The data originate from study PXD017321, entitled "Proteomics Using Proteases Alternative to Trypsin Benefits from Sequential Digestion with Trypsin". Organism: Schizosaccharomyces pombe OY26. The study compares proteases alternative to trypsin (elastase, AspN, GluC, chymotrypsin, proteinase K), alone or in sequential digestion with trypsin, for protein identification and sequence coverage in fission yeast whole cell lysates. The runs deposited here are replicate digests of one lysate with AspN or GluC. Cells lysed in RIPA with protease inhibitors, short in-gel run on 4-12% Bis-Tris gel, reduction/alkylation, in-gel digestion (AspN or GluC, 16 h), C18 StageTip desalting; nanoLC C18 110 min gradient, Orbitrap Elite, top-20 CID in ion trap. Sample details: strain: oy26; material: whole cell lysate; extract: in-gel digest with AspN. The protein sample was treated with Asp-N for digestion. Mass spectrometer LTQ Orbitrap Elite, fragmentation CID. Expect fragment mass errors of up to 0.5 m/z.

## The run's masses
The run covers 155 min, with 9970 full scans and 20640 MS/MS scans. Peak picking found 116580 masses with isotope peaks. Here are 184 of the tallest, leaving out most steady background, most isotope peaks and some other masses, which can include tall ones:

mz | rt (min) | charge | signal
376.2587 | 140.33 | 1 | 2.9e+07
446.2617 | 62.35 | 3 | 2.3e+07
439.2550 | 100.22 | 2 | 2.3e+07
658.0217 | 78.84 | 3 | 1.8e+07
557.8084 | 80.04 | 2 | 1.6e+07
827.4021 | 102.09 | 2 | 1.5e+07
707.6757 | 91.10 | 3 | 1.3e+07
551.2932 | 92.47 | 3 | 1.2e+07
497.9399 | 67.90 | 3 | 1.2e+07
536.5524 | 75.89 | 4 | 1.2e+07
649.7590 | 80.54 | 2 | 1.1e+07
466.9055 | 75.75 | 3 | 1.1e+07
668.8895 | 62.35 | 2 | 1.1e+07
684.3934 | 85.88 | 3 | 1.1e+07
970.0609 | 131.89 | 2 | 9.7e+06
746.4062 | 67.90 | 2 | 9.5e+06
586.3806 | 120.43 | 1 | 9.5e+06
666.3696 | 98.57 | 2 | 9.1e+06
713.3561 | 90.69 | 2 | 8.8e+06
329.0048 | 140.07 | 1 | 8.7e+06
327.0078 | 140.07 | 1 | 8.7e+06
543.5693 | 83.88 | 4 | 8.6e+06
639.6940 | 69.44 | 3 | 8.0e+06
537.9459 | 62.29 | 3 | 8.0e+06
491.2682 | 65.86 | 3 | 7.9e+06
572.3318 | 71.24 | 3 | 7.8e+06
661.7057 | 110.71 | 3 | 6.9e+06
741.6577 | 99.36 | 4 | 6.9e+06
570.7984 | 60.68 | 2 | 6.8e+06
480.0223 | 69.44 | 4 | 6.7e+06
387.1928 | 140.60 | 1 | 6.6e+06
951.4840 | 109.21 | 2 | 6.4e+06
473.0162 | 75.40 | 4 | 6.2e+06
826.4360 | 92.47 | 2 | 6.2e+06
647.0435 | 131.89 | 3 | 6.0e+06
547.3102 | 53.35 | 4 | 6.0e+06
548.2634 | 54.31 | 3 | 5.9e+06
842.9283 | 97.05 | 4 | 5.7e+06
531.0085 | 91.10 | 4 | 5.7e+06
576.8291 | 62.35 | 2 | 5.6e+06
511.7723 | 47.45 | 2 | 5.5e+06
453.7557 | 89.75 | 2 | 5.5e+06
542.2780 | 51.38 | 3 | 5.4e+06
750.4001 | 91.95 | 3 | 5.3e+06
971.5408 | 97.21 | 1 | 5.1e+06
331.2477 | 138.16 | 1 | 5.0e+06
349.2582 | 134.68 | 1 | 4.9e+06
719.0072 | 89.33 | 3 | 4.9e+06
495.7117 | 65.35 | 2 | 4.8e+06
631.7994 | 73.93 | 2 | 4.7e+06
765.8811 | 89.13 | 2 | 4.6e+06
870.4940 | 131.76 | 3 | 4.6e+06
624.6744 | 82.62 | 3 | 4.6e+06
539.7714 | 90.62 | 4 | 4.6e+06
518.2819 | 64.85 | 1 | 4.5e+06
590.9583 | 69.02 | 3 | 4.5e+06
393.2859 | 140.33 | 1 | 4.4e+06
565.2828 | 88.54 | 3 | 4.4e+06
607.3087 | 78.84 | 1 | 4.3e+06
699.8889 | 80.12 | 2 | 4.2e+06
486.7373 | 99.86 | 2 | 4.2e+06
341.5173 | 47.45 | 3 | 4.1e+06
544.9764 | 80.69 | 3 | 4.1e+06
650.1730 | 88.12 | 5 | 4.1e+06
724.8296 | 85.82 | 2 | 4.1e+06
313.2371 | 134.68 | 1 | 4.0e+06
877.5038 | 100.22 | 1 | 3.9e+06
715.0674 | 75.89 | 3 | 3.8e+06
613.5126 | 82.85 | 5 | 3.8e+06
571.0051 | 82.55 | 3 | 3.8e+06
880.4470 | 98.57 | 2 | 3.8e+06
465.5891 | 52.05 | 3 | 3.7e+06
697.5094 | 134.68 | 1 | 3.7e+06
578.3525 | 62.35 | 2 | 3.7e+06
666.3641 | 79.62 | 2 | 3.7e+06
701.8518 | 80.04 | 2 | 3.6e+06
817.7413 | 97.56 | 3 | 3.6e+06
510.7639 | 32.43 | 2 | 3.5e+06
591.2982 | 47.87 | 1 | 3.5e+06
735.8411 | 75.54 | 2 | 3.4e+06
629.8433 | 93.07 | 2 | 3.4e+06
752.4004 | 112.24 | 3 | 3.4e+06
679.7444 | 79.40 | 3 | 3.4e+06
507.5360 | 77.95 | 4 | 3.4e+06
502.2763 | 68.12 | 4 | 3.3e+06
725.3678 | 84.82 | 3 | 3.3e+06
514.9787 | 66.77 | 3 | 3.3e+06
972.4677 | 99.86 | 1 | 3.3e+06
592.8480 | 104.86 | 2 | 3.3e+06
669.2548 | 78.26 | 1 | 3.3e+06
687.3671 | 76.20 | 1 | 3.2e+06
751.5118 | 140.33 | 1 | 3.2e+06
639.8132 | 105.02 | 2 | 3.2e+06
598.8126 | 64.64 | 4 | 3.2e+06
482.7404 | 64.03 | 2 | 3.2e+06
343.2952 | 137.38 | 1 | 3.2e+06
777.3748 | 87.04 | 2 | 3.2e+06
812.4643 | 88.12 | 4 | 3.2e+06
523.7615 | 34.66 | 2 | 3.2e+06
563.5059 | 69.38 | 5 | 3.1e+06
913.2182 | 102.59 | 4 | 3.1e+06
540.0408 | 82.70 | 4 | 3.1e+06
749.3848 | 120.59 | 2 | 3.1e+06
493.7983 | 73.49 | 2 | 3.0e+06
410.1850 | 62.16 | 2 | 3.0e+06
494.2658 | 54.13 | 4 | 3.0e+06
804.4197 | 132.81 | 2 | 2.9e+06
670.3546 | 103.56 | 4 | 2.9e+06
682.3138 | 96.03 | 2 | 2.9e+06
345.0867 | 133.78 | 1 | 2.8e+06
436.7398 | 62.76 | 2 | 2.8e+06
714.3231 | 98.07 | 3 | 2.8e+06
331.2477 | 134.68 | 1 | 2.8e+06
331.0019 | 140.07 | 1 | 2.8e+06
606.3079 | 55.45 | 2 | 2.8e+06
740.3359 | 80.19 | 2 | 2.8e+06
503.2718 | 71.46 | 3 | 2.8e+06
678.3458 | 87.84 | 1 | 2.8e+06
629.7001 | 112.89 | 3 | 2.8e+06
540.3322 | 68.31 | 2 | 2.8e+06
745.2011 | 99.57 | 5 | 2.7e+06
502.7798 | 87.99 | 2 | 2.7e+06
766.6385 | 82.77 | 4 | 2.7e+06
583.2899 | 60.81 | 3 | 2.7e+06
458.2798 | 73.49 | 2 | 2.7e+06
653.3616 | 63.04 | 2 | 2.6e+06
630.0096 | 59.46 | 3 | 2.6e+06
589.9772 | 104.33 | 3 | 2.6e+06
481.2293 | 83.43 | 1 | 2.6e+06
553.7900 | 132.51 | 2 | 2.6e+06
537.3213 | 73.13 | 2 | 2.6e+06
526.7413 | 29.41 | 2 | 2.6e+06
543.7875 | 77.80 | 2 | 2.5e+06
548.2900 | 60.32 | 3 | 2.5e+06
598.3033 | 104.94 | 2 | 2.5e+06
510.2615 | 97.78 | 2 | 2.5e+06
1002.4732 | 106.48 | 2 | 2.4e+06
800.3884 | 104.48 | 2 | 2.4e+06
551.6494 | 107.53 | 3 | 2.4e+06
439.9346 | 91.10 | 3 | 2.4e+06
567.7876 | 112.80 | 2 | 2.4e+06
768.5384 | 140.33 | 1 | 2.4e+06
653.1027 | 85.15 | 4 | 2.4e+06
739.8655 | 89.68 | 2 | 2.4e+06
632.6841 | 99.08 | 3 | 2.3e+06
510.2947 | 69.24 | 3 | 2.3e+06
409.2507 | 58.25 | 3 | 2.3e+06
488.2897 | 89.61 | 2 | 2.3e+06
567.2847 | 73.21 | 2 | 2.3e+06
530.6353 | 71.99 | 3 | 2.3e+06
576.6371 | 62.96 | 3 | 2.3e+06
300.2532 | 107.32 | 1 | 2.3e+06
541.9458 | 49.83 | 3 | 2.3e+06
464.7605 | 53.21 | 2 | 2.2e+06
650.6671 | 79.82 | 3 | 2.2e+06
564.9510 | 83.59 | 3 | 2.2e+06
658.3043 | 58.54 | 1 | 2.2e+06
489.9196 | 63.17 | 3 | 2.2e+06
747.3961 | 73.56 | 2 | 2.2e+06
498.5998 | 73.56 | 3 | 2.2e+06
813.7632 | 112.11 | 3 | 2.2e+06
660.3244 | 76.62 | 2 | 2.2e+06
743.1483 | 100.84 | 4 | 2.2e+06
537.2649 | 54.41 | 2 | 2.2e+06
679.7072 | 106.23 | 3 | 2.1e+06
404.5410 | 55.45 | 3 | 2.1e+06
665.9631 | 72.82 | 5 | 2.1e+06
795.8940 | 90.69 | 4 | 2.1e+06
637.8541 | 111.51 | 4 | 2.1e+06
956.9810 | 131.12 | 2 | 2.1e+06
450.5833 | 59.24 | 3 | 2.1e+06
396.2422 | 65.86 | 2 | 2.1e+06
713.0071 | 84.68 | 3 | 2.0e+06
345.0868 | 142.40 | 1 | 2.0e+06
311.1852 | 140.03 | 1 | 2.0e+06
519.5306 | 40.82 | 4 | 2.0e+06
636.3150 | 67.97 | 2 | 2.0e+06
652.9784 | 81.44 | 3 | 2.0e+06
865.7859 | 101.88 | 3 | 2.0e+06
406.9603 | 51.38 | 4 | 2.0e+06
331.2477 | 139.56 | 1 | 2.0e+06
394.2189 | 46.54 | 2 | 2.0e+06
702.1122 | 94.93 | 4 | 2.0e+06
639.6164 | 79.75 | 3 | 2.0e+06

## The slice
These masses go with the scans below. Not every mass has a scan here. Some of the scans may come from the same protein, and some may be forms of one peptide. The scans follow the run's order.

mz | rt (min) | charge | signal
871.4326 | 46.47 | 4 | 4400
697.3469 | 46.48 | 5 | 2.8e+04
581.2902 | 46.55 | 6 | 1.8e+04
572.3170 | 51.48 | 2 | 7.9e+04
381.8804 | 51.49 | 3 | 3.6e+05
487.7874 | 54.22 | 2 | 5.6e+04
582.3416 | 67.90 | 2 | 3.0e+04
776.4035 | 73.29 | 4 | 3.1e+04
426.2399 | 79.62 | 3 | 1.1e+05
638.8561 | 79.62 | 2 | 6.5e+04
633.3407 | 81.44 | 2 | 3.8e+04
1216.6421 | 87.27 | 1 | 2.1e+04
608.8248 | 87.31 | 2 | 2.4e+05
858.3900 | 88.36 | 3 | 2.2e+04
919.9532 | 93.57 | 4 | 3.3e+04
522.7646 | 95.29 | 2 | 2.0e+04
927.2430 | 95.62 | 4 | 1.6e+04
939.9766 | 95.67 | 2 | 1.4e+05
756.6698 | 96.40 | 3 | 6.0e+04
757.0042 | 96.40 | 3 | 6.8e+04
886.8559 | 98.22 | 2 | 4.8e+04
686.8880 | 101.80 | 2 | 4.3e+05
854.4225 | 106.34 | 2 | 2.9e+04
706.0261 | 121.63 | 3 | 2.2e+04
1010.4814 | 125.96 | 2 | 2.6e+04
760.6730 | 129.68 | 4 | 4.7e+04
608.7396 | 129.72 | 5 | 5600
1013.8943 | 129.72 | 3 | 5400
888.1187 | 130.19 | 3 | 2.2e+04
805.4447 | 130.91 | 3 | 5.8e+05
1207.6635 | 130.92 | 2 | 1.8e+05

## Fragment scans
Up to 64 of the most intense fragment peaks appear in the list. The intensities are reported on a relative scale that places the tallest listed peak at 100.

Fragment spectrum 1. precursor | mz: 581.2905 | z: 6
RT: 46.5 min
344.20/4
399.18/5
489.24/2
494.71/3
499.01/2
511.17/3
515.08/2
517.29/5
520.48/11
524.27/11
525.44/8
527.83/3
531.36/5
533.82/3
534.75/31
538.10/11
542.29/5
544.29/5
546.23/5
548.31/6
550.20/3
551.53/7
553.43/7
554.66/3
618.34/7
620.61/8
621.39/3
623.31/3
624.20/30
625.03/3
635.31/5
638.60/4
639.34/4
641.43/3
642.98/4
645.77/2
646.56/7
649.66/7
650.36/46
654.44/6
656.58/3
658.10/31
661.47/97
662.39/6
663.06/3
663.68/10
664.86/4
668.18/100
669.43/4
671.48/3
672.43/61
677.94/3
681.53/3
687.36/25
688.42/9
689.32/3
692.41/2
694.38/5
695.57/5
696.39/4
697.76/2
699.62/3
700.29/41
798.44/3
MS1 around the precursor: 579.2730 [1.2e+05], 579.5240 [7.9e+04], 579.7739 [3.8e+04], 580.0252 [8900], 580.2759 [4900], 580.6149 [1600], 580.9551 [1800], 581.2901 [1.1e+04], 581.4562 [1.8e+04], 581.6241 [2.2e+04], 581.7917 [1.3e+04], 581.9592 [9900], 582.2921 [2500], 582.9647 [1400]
Assignments: 624.20: y15+++, 687.36: y5, 524.27: y4, 688.42: y5 iso1
Call: DEKHKRQFEATENAKRKEEIEAQYREGY, fairly high
From: Uncharacterized protein C12G12.07c (SPAC12G12.07c, Q09871)

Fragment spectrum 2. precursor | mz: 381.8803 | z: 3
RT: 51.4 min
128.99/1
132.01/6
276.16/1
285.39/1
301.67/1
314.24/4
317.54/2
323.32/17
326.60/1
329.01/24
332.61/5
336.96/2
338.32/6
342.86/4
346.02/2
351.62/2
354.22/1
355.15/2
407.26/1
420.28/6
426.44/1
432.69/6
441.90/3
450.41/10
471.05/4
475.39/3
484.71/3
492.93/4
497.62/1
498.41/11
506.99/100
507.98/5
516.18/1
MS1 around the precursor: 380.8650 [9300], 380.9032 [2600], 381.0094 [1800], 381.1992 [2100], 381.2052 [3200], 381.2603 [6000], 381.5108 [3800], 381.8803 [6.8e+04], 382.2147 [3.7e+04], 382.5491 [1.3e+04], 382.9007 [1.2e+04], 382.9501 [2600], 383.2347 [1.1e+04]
Assignments: 506.99: b8++, 450.41: b7++, 132.01: y1, 342.86: b5++
Call: DRHKFSQIL, fairly high
From: Carbamoyl phosphate synthase arginine-specific large chain, mitochondrial (arg4, O94313)

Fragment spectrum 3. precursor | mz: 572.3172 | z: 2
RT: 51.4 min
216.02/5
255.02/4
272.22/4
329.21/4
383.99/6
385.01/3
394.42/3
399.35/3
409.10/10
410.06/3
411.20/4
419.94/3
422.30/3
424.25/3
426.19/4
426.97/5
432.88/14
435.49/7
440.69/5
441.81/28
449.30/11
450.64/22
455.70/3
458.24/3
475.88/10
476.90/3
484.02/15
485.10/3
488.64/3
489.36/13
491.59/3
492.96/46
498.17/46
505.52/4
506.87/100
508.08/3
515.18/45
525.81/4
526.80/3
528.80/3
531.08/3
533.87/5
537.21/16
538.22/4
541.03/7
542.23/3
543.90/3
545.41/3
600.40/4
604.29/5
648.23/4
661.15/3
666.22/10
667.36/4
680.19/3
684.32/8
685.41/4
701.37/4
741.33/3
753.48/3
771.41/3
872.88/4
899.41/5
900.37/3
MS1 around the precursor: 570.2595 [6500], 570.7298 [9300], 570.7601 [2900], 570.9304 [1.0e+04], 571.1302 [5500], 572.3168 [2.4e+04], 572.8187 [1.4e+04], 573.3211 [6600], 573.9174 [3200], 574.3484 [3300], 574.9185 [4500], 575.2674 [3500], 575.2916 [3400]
Assignments: 506.87: b8++, 515.18: y8++, 537.21: b4, 409.10: b3, 666.22: b5-H2O, 684.32: b5, 899.41: b7, 255.02: b2-NH3, 538.22: b4 iso1, 685.41: b5 iso1, 272.22: b2, 900.37: b7 iso1, 410.06: b3 iso1, 771.41: b6
Call: DRHKFSQIL, high
From: Carbamoyl phosphate synthase arginine-specific large chain, mitochondrial (arg4, O94313)

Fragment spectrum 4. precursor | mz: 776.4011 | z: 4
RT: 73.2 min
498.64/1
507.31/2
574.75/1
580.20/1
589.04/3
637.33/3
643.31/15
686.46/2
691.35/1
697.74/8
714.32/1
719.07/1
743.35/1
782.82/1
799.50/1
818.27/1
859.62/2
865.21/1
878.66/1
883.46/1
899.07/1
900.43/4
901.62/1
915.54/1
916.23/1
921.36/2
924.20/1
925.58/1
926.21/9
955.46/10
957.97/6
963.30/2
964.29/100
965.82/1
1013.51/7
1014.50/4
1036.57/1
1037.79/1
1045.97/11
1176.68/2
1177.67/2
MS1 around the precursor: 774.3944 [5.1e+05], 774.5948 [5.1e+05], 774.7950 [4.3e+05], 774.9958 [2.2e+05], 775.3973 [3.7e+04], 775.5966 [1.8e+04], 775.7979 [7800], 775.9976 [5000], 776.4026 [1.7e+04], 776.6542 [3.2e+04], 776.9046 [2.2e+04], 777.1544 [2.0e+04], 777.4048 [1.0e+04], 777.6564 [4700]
Assignments: 964.29: y16++, 643.31: y16+++, 1045.97: y17++, 955.46: y16-NH3++ or y16-H2O++, 926.21: y24+++, 697.74: y17+++, 900.43: b9, 589.04: b11++, 1176.68: b11, 507.31: b10++, 1177.67: b11 iso1, 901.62: b9 iso1
Call: DVLGKDGTNIYPTQNQVVEQKQMQQKL, fairly high
From: Uncharacterized protein C12G12.07c (SPAC12G12.07c, Q09871)

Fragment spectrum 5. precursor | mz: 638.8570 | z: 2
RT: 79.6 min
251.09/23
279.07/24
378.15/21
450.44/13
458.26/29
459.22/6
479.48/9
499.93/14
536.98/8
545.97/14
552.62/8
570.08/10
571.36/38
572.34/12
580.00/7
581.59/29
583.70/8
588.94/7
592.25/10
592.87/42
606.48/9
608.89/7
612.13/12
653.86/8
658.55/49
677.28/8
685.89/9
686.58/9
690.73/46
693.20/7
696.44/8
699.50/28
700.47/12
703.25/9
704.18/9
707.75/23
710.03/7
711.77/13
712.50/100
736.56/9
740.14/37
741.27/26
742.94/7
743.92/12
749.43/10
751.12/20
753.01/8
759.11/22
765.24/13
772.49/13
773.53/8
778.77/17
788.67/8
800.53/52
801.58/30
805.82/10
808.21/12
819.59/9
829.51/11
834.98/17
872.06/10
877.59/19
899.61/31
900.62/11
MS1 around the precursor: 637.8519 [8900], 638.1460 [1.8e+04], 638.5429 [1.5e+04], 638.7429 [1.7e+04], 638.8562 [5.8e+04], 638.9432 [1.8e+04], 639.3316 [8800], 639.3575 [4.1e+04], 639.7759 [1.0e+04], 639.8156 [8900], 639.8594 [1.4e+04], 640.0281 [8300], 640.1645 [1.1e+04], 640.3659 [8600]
Assignments: 800.53: y6, 571.36: y4, 899.61: y7, 801.58: y6 iso1, 458.26: y3, 581.59: y9++, 699.50: y5, 279.07: b2, 251.09: a2, 378.15: b3, 499.93: y8++, 700.47: y5 iso1, 572.34: y4 iso1, 900.62: y7 iso1, 819.59: b7, 536.98: b9++
Call: DYVVTKIPRW, high
From: Carbamoyl phosphate synthase arginine-specific large chain, mitochondrial (arg4, O94313)

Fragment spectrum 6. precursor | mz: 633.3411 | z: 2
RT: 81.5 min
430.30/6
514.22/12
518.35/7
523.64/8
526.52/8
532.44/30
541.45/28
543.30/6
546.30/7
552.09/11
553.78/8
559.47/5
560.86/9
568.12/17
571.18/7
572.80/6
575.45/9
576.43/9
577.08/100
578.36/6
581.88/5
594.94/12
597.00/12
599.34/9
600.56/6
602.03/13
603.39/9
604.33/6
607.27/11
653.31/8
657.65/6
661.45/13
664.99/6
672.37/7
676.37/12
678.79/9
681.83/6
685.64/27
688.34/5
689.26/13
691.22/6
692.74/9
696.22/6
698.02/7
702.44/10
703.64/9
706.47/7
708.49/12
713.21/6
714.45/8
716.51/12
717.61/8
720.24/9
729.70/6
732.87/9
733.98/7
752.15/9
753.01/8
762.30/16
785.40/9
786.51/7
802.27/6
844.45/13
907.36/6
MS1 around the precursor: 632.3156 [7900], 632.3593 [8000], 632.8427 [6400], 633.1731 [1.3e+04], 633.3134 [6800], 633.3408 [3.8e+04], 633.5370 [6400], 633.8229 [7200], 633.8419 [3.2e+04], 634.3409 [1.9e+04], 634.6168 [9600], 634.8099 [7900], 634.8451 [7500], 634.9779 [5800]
Assignments: 577.08: y5, 532.44: b8++, 689.26: b5, 672.37: b5-NH3, 907.36: b7, 430.30: y4
Call: (ac)-SFQQRFARAL, fairly high
From: Small ribosomal subunit protein mS42 (SPBC3H7.04, O74379)

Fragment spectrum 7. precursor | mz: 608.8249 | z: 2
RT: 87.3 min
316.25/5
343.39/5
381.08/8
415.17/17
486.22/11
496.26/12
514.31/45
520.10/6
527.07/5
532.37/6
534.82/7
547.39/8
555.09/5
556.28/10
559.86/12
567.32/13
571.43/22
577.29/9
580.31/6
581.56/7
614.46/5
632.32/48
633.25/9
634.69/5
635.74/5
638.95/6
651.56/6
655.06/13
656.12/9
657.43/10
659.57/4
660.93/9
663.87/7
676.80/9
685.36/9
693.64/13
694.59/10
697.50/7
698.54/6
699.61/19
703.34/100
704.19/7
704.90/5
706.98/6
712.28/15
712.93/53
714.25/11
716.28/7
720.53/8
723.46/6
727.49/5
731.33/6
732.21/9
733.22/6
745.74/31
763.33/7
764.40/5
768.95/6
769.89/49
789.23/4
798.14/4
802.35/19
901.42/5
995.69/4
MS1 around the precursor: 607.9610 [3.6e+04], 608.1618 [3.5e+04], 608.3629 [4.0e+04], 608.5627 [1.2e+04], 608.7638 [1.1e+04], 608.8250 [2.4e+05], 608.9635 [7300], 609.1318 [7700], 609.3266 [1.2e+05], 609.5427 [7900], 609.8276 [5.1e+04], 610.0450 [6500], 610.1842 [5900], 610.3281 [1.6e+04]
Assignments: 703.34: y7, 632.32: y6, 514.31: b5, 802.35: y8, 415.17: b4, 567.32: b6-H2O, 496.26: b5-H2O, 486.22: a5, 685.36: y7-H2O, 633.25: y6 iso1, 704.19: y7 iso1, 901.42: y9, 316.25: b3
Call: DSIVVAPSQTLS, high
From: Carbamoyl phosphate synthase arginine-specific large chain, mitochondrial (arg4, O94313)

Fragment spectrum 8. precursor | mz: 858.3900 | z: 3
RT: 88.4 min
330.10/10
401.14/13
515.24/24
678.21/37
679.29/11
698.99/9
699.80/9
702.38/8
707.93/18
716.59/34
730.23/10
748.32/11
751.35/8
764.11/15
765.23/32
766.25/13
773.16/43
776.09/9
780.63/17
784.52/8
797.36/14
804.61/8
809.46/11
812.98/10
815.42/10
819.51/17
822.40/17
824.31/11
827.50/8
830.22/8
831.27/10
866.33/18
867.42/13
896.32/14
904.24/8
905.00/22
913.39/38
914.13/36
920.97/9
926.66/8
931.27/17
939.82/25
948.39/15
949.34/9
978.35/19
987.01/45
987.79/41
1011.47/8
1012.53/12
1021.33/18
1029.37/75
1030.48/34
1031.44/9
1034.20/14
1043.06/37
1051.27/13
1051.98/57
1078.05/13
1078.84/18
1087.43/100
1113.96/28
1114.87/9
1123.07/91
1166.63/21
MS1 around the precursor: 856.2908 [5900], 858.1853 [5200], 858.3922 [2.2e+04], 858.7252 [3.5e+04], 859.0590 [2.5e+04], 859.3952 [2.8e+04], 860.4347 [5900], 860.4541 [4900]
Assignments: 1087.43: y19++ or b19++, 1029.37: y9, 987.01: y17++, 773.16: b14++, 913.39: y16++, 678.21: y6, 716.59: b13++, 1030.48: y9 iso1, 765.23: y7, 515.24: y5, 866.33: y8, 948.39: b17++, 401.14: y4 or b4, 766.25: y7 iso1, 1078.05: b19-H2O++ or y19-H2O++, 748.32: b7, 679.29: y6 iso1, 330.10: y3 or b3, 827.50: b8-H2O, 1011.47: y9-H2O
Call: DTLAAEFPAHTNYLYTSYNASSH, high
From: Carbamoyl phosphate synthase arginine-specific large chain, mitochondrial (arg4, O94313)

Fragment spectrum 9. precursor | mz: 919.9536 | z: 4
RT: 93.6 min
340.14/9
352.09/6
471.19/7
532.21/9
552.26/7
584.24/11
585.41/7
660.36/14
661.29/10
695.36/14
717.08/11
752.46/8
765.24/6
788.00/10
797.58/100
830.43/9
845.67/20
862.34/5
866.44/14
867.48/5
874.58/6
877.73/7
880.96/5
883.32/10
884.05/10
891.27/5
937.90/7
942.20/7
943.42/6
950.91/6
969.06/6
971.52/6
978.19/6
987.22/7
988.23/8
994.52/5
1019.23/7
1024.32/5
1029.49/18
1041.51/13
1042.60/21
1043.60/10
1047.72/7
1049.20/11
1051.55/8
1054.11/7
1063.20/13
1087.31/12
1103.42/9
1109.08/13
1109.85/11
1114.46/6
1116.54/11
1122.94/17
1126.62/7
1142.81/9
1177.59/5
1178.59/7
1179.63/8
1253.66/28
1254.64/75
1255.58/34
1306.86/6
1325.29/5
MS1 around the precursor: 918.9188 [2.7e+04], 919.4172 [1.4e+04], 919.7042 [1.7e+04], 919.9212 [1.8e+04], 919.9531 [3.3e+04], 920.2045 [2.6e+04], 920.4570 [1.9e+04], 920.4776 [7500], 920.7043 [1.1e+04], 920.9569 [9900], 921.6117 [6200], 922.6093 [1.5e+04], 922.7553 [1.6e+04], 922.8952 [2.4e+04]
Assignments: 1042.60: y18-H2O++, 845.67: b22+++, 1029.49: y9, 1122.94: y20++, 866.44: y8, 660.36: b11++ or y6-H2O, 1109.08: y29+++, 1087.31: y19++, 1116.54: b29+++, 717.08: b12++, 883.32: b23+++, 788.00: b14++, 752.46: b13++, 1051.55: y18++, 987.22: y17++, 352.09: b3, 765.24: y7, 862.34: b7, 867.48: y8 iso1
Call: DVHPWVKKIDTLAAEFPAHTNYLYTSYNASSH as its M+1 isotope, fairly high
From: Carbamoyl phosphate synthase arginine-specific large chain, mitochondrial (arg4, O94313)

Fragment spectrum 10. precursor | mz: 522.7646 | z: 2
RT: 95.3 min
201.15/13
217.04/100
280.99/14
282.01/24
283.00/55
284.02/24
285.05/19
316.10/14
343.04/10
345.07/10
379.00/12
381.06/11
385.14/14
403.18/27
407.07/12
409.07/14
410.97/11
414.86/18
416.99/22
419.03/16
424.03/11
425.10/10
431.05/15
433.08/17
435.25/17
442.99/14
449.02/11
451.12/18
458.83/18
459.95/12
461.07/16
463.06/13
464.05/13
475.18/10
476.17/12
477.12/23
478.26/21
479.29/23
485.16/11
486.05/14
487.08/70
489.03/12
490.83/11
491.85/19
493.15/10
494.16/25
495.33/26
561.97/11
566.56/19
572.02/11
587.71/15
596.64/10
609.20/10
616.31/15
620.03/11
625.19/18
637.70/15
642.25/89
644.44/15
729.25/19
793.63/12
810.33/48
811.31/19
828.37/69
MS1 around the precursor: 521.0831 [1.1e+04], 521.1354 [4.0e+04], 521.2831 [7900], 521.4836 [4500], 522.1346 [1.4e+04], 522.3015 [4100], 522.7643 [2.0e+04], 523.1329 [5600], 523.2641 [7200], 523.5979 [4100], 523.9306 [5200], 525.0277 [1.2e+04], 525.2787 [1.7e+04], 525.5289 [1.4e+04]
Assignments: 217.04: y2, 642.25: b6, 828.37: b8, 810.33: b8-H2O, 403.18: y4, 729.25: b7, 625.19: b6-NH3, 316.10: y3 or a3, 385.14: y4-H2O, 201.15: a2
Call: DLDNALSVPT, fairly high
From: Carbamoyl phosphate synthase arginine-specific large chain, mitochondrial (arg4, O94313)

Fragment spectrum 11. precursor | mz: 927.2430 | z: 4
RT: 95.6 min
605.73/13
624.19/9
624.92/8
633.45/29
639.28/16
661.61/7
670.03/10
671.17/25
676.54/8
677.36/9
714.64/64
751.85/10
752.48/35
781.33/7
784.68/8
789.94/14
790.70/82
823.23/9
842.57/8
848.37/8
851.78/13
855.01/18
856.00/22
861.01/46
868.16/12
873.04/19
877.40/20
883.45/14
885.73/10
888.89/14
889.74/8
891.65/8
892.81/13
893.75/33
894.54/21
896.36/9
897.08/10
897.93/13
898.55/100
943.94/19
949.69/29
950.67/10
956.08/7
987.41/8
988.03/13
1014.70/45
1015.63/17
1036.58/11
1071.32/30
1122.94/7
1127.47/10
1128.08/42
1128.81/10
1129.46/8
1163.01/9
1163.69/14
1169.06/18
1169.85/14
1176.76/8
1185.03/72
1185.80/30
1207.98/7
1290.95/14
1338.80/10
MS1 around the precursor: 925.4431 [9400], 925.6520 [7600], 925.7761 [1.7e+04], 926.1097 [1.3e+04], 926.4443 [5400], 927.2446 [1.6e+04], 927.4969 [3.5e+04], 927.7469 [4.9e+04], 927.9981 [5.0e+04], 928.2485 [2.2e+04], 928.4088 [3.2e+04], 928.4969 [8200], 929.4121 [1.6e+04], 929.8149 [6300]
Assignments: 898.55: b25+++, 1185.03: b22++, 1014.70: y10 or b19++, 1128.08: y11 or b21++, 752.48: b21+++, 1071.32: b20++, 943.94: y9, 676.54: b7-NH3, 1207.98: y23-H2O++
Call: DYSGAQAIKALRESSVHTILINPNIATIQSSHSLA, fairly high
From: Carbamoyl phosphate synthase arginine-specific large chain, mitochondrial (arg4, O94313)

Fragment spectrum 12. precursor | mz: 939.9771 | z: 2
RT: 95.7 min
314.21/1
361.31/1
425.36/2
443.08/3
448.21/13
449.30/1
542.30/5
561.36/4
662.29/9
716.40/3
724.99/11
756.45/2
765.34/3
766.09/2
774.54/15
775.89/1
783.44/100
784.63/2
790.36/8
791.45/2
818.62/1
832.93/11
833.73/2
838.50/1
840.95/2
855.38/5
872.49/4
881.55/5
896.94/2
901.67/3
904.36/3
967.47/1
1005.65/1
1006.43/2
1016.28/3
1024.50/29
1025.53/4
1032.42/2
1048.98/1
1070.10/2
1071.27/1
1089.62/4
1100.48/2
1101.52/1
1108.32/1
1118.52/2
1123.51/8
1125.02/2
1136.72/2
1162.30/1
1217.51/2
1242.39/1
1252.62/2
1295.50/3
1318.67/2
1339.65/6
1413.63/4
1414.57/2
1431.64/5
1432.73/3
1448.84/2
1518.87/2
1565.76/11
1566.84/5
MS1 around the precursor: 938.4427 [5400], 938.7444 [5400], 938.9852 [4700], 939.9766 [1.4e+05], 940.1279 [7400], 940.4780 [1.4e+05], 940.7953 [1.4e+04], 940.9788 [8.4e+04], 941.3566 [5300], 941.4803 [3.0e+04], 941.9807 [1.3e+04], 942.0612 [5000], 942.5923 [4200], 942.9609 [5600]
Assignments: 783.44: y14++, 1024.50: y9, 774.54: y14-H2O++, 448.21: y4, 832.93: y15++, 1565.76: y14, 662.29: y6, 790.36: y7, 1123.51: y10, 1339.65: y12, 855.38: b8, 1431.64: b13, 881.55: b16++, 1566.84: y14 iso1, 561.36: y5, 1025.53: y9 iso1, 1413.63: b13-H2O, 1089.62: b10, 1432.73: b13 iso1, 1006.43: y9-H2O, 1217.51: b11, 756.45: b7, 1318.67: b12, 791.45: y7 iso1, 449.30: y4 iso1
Call: DVVPESEVSFQTISSRV, high
From: Uncharacterized protein C12G12.07c (SPAC12G12.07c, Q09871)

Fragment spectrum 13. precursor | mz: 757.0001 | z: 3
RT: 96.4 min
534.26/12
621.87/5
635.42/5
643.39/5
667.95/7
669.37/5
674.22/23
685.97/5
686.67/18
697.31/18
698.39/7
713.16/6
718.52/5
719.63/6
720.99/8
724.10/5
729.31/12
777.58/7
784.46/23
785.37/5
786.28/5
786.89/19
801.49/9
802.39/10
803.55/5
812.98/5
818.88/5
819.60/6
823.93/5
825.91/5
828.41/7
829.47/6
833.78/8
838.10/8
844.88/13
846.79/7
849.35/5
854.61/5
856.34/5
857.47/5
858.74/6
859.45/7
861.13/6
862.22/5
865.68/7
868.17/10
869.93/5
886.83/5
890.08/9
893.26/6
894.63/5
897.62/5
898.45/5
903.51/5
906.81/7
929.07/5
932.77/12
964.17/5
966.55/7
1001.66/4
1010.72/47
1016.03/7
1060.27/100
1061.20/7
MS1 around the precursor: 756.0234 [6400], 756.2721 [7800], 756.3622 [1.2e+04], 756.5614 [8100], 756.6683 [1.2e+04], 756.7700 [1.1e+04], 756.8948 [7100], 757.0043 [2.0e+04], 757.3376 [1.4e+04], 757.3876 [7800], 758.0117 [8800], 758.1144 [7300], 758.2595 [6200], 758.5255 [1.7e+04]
Assignments: 1060.27: b16++, 1010.72: b15++, 784.46: y6, 674.22: b15+++, 697.31: y5, 686.67: b10++, 932.77: y14++ or b14++, 534.26: y4 or b4, 868.17: y13++ or b13++, 966.55: b7, 698.39: y5 iso1, 897.62: y7
Call: DEC(cam)ERLYFEELSYERVM as its M+1 isotope, fairly high
From: Carbamoyl phosphate synthase arginine-specific large chain, mitochondrial (arg4, O94313)

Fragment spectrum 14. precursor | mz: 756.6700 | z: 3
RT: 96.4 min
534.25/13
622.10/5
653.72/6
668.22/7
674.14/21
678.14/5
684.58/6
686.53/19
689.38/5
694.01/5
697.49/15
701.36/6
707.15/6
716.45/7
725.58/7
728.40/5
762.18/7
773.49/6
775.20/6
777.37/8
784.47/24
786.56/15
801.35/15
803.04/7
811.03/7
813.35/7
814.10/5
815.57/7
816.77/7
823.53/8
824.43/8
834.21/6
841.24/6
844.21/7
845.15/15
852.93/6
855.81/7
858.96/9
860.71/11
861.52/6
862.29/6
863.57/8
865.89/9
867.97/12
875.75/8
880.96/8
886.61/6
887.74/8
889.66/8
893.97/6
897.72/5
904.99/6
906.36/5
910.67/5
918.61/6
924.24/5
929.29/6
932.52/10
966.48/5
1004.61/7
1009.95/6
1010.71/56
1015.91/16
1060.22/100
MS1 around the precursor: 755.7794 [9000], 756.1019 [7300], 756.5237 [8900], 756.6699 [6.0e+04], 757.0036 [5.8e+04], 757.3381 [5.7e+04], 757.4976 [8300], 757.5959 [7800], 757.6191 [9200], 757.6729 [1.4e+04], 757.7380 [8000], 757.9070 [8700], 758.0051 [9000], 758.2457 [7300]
Assignments: 1060.22: b16++, 1010.71: b15++, 784.47: y6, 674.14: b15+++, 686.53: b10++, 697.49: y5, 786.56: b12++, 534.25: b4 or y4, 867.97: b13++ or y13++, 932.52: b14++ or y14++, 858.96: b13-H2O++ or y13-H2O++, 966.48: b7
Call: DEC(cam)ERLYFEELSYERVM, high
From: Carbamoyl phosphate synthase arginine-specific large chain, mitochondrial (arg4, O94313)

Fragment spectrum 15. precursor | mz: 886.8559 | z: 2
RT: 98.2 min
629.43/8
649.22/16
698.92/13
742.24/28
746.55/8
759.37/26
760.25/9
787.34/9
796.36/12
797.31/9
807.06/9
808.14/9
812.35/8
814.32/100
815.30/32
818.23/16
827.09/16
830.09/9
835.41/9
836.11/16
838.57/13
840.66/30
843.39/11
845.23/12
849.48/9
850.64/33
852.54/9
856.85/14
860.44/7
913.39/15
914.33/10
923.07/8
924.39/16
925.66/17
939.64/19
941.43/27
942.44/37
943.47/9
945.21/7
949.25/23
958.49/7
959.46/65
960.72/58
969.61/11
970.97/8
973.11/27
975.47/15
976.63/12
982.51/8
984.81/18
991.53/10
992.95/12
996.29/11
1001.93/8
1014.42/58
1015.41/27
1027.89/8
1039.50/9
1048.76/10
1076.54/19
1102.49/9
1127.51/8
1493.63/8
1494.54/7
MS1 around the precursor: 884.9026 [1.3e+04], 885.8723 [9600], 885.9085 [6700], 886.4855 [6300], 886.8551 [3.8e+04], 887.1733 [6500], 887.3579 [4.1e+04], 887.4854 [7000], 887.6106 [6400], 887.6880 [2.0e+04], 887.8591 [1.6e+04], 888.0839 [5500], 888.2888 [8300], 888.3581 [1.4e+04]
Assignments: 814.32: y6, 959.46: b9, 1014.42: y8, 942.44: b9-NH3, 815.30: y6 iso1, 742.24: b7-NH3, 1015.41: y8 iso1, 941.43: b9-H2O, 759.37: b7, 913.39: y7, 843.39: b8-NH3, 914.33: y7 iso1, 760.25: b7 iso1, 943.47: b9-NH3 iso1, 1102.49: b10-NH3, 1493.63: b13, 1127.51: y9, 860.44: b8, 1494.54: b13 iso1
Call: DAANNC(cam)ITVC(cam)NMENF, fairly high
From: Carbamoyl phosphate synthase arginine-specific large chain, mitochondrial (arg4, O94313)

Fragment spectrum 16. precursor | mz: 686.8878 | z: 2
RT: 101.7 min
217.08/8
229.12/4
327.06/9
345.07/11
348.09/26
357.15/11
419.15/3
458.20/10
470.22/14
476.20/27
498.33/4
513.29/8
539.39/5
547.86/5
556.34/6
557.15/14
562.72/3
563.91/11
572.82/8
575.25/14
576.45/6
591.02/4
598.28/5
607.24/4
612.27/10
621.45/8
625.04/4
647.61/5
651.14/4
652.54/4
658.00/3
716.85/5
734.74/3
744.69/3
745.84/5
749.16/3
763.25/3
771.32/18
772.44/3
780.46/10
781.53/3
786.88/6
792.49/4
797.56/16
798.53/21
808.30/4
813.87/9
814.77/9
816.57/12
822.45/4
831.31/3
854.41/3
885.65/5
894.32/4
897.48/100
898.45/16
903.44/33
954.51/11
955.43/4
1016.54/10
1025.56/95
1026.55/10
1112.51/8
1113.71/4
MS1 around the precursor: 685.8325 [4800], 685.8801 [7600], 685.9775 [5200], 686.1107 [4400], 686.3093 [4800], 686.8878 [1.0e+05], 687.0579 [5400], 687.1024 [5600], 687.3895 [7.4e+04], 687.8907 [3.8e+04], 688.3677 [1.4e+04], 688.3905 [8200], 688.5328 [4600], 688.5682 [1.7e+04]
Assignments: 897.48: b8, 1025.56: b10, 903.44: y9, 476.20: y5, 348.09: y3, 798.53: b7, 898.45: b8 iso1, 575.25: y6, 470.22: b4, 557.15: b5, 816.57: y8, 357.15: b3, 563.91: y11-H2O++, 954.51: b9, 1016.54: y10, 780.46: b7-H2O, 458.20: y5-H2O, 1026.55: b10 iso1, 621.45: b12++, 572.82: y11++, 1112.51: b11, 955.43: b9 iso1, 229.12: b2, 419.15: y4
Call: DLQISKLVGASEL, high
From: Carbamoyl phosphate synthase arginine-specific large chain, mitochondrial (arg4, O94313)

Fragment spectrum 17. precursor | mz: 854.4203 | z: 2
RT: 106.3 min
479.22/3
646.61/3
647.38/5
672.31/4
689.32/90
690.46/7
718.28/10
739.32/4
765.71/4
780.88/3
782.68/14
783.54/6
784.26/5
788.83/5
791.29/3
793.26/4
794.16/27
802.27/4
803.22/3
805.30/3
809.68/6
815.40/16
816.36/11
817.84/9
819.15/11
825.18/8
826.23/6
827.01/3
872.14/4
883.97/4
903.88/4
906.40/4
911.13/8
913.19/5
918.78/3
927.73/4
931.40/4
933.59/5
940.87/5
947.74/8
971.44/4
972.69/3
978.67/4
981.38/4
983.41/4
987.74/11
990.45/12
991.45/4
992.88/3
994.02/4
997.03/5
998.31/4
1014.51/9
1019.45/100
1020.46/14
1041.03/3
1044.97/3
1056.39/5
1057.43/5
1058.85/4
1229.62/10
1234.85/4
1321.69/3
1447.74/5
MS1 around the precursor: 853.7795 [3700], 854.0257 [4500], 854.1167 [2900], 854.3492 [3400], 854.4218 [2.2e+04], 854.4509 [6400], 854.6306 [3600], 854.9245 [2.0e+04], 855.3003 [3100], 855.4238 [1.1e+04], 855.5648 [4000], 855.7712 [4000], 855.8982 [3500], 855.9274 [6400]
Assignments: 1019.45: b9, 689.32: y6, 782.68: y14++, 1020.46: b9 iso1, 990.45: y9, 1229.62: b11, 718.28: b6, 1447.74: b13, 906.40: b8, 739.32: y13++, 672.31: y6-NH3, 479.22: y4, 1321.69: y12, 805.30: b7
Call: (ac)-TSRSPFSTIPLSMNQ, high
From: Surfeit locus protein 4 homolog (SPCC970.06, O74559)

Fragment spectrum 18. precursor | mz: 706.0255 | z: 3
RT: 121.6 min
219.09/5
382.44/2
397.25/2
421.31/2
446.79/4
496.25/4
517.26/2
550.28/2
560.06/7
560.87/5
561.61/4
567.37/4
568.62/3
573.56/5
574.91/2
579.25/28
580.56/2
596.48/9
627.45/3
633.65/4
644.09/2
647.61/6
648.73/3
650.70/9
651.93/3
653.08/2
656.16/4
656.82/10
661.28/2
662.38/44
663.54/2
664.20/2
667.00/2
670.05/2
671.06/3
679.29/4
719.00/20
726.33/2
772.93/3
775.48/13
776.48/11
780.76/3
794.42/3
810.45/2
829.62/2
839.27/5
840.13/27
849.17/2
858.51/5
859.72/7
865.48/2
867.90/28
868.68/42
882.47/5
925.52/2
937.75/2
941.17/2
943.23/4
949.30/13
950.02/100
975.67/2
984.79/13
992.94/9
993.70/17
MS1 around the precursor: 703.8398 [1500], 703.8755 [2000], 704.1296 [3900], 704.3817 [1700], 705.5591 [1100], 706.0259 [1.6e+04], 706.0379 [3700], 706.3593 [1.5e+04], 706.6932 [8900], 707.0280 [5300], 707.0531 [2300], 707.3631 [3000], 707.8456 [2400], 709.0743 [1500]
Assignments: 867.90: b15++, 579.25: b15+++, 949.30: b16++, 775.48: b13++ or b6-H2O, 596.48: b10++, 992.94: b17++, 219.09: y2, 567.37: y5, 794.42: y7, 550.28: y5-NH3, 421.31: y4-H2O
Call: DRRFFAVVEAMLNQGYSI, high
From: Carbamoyl phosphate synthase arginine-specific large chain, mitochondrial (arg4, O94313)

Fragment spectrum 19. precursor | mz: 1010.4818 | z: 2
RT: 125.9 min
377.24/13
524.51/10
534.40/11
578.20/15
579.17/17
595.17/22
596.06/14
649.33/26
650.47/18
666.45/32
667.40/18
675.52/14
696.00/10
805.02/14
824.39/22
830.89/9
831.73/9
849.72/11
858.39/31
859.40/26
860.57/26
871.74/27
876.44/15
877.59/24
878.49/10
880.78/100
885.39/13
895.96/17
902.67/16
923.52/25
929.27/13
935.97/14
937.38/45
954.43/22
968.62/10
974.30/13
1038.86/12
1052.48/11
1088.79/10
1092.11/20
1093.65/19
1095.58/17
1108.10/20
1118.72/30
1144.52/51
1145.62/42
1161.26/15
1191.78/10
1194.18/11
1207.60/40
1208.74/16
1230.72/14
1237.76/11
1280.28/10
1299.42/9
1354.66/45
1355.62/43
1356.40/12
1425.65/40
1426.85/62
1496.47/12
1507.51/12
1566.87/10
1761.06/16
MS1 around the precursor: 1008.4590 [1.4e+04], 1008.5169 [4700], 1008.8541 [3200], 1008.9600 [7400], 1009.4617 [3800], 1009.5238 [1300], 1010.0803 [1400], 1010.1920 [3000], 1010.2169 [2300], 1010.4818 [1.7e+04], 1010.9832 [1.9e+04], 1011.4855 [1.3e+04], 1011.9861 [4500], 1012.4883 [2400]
Assignments: 1144.52: y10, 1354.66: y12, 1355.62: y12 iso1, 1145.62: y10 iso1, 1425.65: y13, 666.45: b6, 858.39: b8-H2O, 649.33: b6-NH3, 595.17: b5, 667.40: b6 iso1, 578.20: b5-NH3, 876.44: b8, 377.24: b3
Call: DNFFAAPLPSEQAEELIE, fairly high
From: Uncharacterized protein C12G12.07c (SPAC12G12.07c, Q09871)

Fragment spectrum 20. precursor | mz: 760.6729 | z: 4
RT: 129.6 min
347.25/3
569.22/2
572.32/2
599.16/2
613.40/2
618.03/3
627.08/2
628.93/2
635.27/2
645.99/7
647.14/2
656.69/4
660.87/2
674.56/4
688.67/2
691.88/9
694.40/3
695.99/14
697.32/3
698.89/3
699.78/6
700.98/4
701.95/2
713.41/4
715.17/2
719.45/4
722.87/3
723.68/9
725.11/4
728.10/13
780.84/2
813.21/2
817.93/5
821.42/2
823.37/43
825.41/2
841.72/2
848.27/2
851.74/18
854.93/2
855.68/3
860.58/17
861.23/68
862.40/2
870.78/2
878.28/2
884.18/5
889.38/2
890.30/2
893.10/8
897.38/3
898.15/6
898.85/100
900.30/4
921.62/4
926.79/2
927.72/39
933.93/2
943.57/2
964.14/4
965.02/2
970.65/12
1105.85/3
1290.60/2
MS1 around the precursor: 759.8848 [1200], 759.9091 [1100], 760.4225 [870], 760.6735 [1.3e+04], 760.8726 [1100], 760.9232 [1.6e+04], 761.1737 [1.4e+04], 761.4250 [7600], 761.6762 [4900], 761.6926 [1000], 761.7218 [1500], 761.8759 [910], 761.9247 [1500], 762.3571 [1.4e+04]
Assignments: 898.85: b24+++, 861.23: b23+++, 823.37: b22+++, 927.72: b17++ or b25+++, 695.99: y19+++, 970.65: b26+++, 893.10: y16++, 713.41: b13++, 1105.85: b20++, 697.32: b6-NH3, 347.25: y3, 943.57: y8
Call: DDQRKALQGKDAVLTTLNELKELLSQI, high
From: Uncharacterized protein C12G12.07c (SPAC12G12.07c, Q09871)

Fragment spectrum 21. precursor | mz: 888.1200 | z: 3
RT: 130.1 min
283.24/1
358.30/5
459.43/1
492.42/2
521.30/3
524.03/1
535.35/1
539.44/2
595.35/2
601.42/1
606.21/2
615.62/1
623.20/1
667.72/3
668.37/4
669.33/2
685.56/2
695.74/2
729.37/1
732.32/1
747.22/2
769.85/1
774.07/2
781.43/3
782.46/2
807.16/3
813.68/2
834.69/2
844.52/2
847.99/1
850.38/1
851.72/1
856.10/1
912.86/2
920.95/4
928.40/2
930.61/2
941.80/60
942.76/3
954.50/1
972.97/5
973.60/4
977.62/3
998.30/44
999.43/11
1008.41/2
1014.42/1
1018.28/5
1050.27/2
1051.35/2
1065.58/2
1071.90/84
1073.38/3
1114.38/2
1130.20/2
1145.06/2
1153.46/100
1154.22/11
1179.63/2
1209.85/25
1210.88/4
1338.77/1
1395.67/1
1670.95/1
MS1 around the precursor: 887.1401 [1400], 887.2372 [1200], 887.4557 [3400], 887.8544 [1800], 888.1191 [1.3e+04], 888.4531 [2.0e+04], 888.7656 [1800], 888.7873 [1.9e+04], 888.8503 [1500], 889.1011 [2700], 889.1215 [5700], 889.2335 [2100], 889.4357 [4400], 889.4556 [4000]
Assignments: 1153.46: y19++, 1071.90: y18++, 941.80: y16++, 998.30: y17++, 1209.85: y20++, 358.30: b3, 668.37: b5, 977.62: b8, 781.43: b6, 521.30: b4, 807.16: y20+++, 782.46: b6 iso1, 669.33: b5 iso1
Call: DEIYFLPVTAEYLTHLIERENP, fairly high
From: Carbamoyl phosphate synthase arginine-specific large chain, mitochondrial (arg4, O94313)

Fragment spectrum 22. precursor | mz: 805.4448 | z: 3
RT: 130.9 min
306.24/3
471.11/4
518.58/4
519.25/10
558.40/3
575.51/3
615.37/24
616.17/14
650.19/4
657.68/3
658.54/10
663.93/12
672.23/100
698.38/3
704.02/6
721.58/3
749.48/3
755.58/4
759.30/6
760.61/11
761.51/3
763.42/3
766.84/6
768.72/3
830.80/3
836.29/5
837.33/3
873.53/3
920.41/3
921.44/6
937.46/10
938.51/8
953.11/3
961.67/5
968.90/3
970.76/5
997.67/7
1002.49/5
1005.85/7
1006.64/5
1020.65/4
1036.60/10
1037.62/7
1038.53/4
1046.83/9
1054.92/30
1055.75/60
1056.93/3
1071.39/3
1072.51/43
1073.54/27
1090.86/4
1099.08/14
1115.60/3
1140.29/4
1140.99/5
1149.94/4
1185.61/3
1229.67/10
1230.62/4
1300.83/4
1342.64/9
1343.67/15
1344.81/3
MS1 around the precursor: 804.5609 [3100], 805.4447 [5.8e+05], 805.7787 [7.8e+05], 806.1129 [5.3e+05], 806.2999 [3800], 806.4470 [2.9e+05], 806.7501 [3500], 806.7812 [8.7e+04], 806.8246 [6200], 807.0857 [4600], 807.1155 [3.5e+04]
Assignments: 672.23: b12++, 1072.51: y11, 1054.92: b20++, 1073.54: y11 iso1, 615.37: b11++, 1099.08: b21++, 1229.67: b11, 1342.64: b12, 1046.83: b20-NH3++, 759.30: b7, 1002.49: b9, 1230.62: b11 iso1, 1185.61: y12, 873.53: b8, 1115.60: b10, 306.24: y3
Call: DLFAKALNEINIPIAESVAVSTV, high
From: Carbamoyl phosphate synthase arginine-specific large chain, mitochondrial (arg4, O94313)

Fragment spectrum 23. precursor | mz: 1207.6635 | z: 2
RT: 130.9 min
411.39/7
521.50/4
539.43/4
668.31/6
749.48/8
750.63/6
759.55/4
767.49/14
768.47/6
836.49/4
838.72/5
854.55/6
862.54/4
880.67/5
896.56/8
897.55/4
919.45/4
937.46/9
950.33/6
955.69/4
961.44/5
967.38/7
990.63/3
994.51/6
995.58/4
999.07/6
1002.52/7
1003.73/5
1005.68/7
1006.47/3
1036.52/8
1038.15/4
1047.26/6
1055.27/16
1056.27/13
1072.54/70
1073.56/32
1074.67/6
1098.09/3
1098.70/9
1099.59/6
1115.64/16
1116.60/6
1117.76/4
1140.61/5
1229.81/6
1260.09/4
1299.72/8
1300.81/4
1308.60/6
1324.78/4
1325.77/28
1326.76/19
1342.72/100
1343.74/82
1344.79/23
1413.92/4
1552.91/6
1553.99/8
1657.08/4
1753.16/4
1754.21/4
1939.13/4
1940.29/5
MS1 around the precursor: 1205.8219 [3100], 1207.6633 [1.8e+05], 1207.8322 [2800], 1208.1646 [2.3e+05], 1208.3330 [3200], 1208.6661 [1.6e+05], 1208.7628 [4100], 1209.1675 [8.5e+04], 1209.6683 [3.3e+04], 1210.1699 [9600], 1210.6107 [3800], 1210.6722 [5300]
Same neutral mass as scan 22, at another charge and at about the same time. Shared peaks include scan 22's b7, b9, b10, b12, b20++ and y11.
Assignments: 1342.72: b12, 1343.74: b12 iso1, 1072.54: y11, 1073.56: y11 iso1, 1325.77: b12-NH3, 1326.76: b12-NH3 iso1, 1115.64: b10, 1055.27: b20++, 1098.70: b21++ or b10-NH3, 1299.72: y13, 1002.52: b9, 1552.91: b14, 1116.60: b10 iso1, 1940.29: b18 iso1, 1939.13: b18, 862.54: y9, 759.55: b7, 1300.81: y13 iso1, 1324.78: b12-H2O
Call: DLFAKALNEINIPIAESVAVSTV, high
From: Carbamoyl phosphate synthase arginine-specific large chain, mitochondrial (arg4, O94313)

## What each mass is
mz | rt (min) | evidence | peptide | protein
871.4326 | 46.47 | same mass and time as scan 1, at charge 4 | DEKHKRQFEATENAKRKEEIEAQYREGY | SPAC12G12.07c
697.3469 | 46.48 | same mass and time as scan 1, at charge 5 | DEKHKRQFEATENAKRKEEIEAQYREGY | SPAC12G12.07c
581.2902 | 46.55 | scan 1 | DEKHKRQFEATENAKRKEEIEAQYREGY | SPAC12G12.07c
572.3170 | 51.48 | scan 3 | DRHKFSQIL | arg4
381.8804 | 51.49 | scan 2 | DRHKFSQIL | arg4
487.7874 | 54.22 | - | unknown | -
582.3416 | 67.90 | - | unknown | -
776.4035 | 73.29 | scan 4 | DVLGKDGTNIYPTQNQVVEQKQMQQKL | SPAC12G12.07c
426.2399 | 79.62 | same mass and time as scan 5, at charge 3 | DYVVTKIPRW | arg4
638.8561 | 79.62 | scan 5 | DYVVTKIPRW | arg4
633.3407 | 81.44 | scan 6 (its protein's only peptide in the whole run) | (ac)-SFQQRFARAL | SPBC3H7.04 (rests on one peptide)
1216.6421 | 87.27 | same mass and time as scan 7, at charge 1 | DSIVVAPSQTLS | arg4
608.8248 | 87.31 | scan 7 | DSIVVAPSQTLS | arg4
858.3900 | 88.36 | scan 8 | DTLAAEFPAHTNYLYTSYNASSH | arg4
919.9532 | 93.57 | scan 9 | DVHPWVKKIDTLAAEFPAHTNYLYTSYNASSH as its M+1 isotope | arg4
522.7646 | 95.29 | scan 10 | DLDNALSVPT | arg4
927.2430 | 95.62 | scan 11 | DYSGAQAIKALRESSVHTILINPNIATIQSSHSLA | arg4
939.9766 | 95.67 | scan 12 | DVVPESEVSFQTISSRV | SPAC12G12.07c
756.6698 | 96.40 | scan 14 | DEC(cam)ERLYFEELSYERVM | arg4
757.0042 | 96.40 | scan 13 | DEC(cam)ERLYFEELSYERVM as its M+1 isotope | arg4
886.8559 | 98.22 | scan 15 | DAANNC(cam)ITVC(cam)NMENF | arg4
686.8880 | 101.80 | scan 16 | DLQISKLVGASEL | arg4
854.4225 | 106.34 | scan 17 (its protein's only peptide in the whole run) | (ac)-TSRSPFSTIPLSMNQ | SPCC970.06 (rests on one peptide)
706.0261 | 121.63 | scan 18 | DRRFFAVVEAMLNQGYSI | arg4
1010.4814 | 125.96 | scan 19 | DNFFAAPLPSEQAEELIE | SPAC12G12.07c
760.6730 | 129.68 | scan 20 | DDQRKALQGKDAVLTTLNELKELLSQI | SPAC12G12.07c
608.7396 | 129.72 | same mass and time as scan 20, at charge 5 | DDQRKALQGKDAVLTTLNELKELLSQI | SPAC12G12.07c
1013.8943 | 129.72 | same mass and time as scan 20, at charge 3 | DDQRKALQGKDAVLTTLNELKELLSQI | SPAC12G12.07c
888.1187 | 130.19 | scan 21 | DEIYFLPVTAEYLTHLIERENP | arg4
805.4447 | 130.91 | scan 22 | DLFAKALNEINIPIAESVAVSTV | arg4
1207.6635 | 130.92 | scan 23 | DLFAKALNEINIPIAESVAVSTV | arg4

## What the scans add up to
- Scans 1, 4, 12, 19 and 20: 5 peptides of Uncharacterized protein C12G12.07c (SPAC12G12.07c, Q09871). These scans cover residues 60-86, 93-120, 181-215 and 291-317 of its 412 residues.
- Scans 2, 3, 5, 7, 8, 9, 10, 11, 13, 14, 15, 16, 18, 21, 22 and 23: 13 peptides of Carbamoyl phosphate synthase arginine-specific large chain, mitochondrial (arg4, O94313). These scans cover residues 106-162, 209-231, 300-314, 323-334, 428-437, 491-518, 569-581, 591-622, 680-696 and 743-751 of its 1160 residues.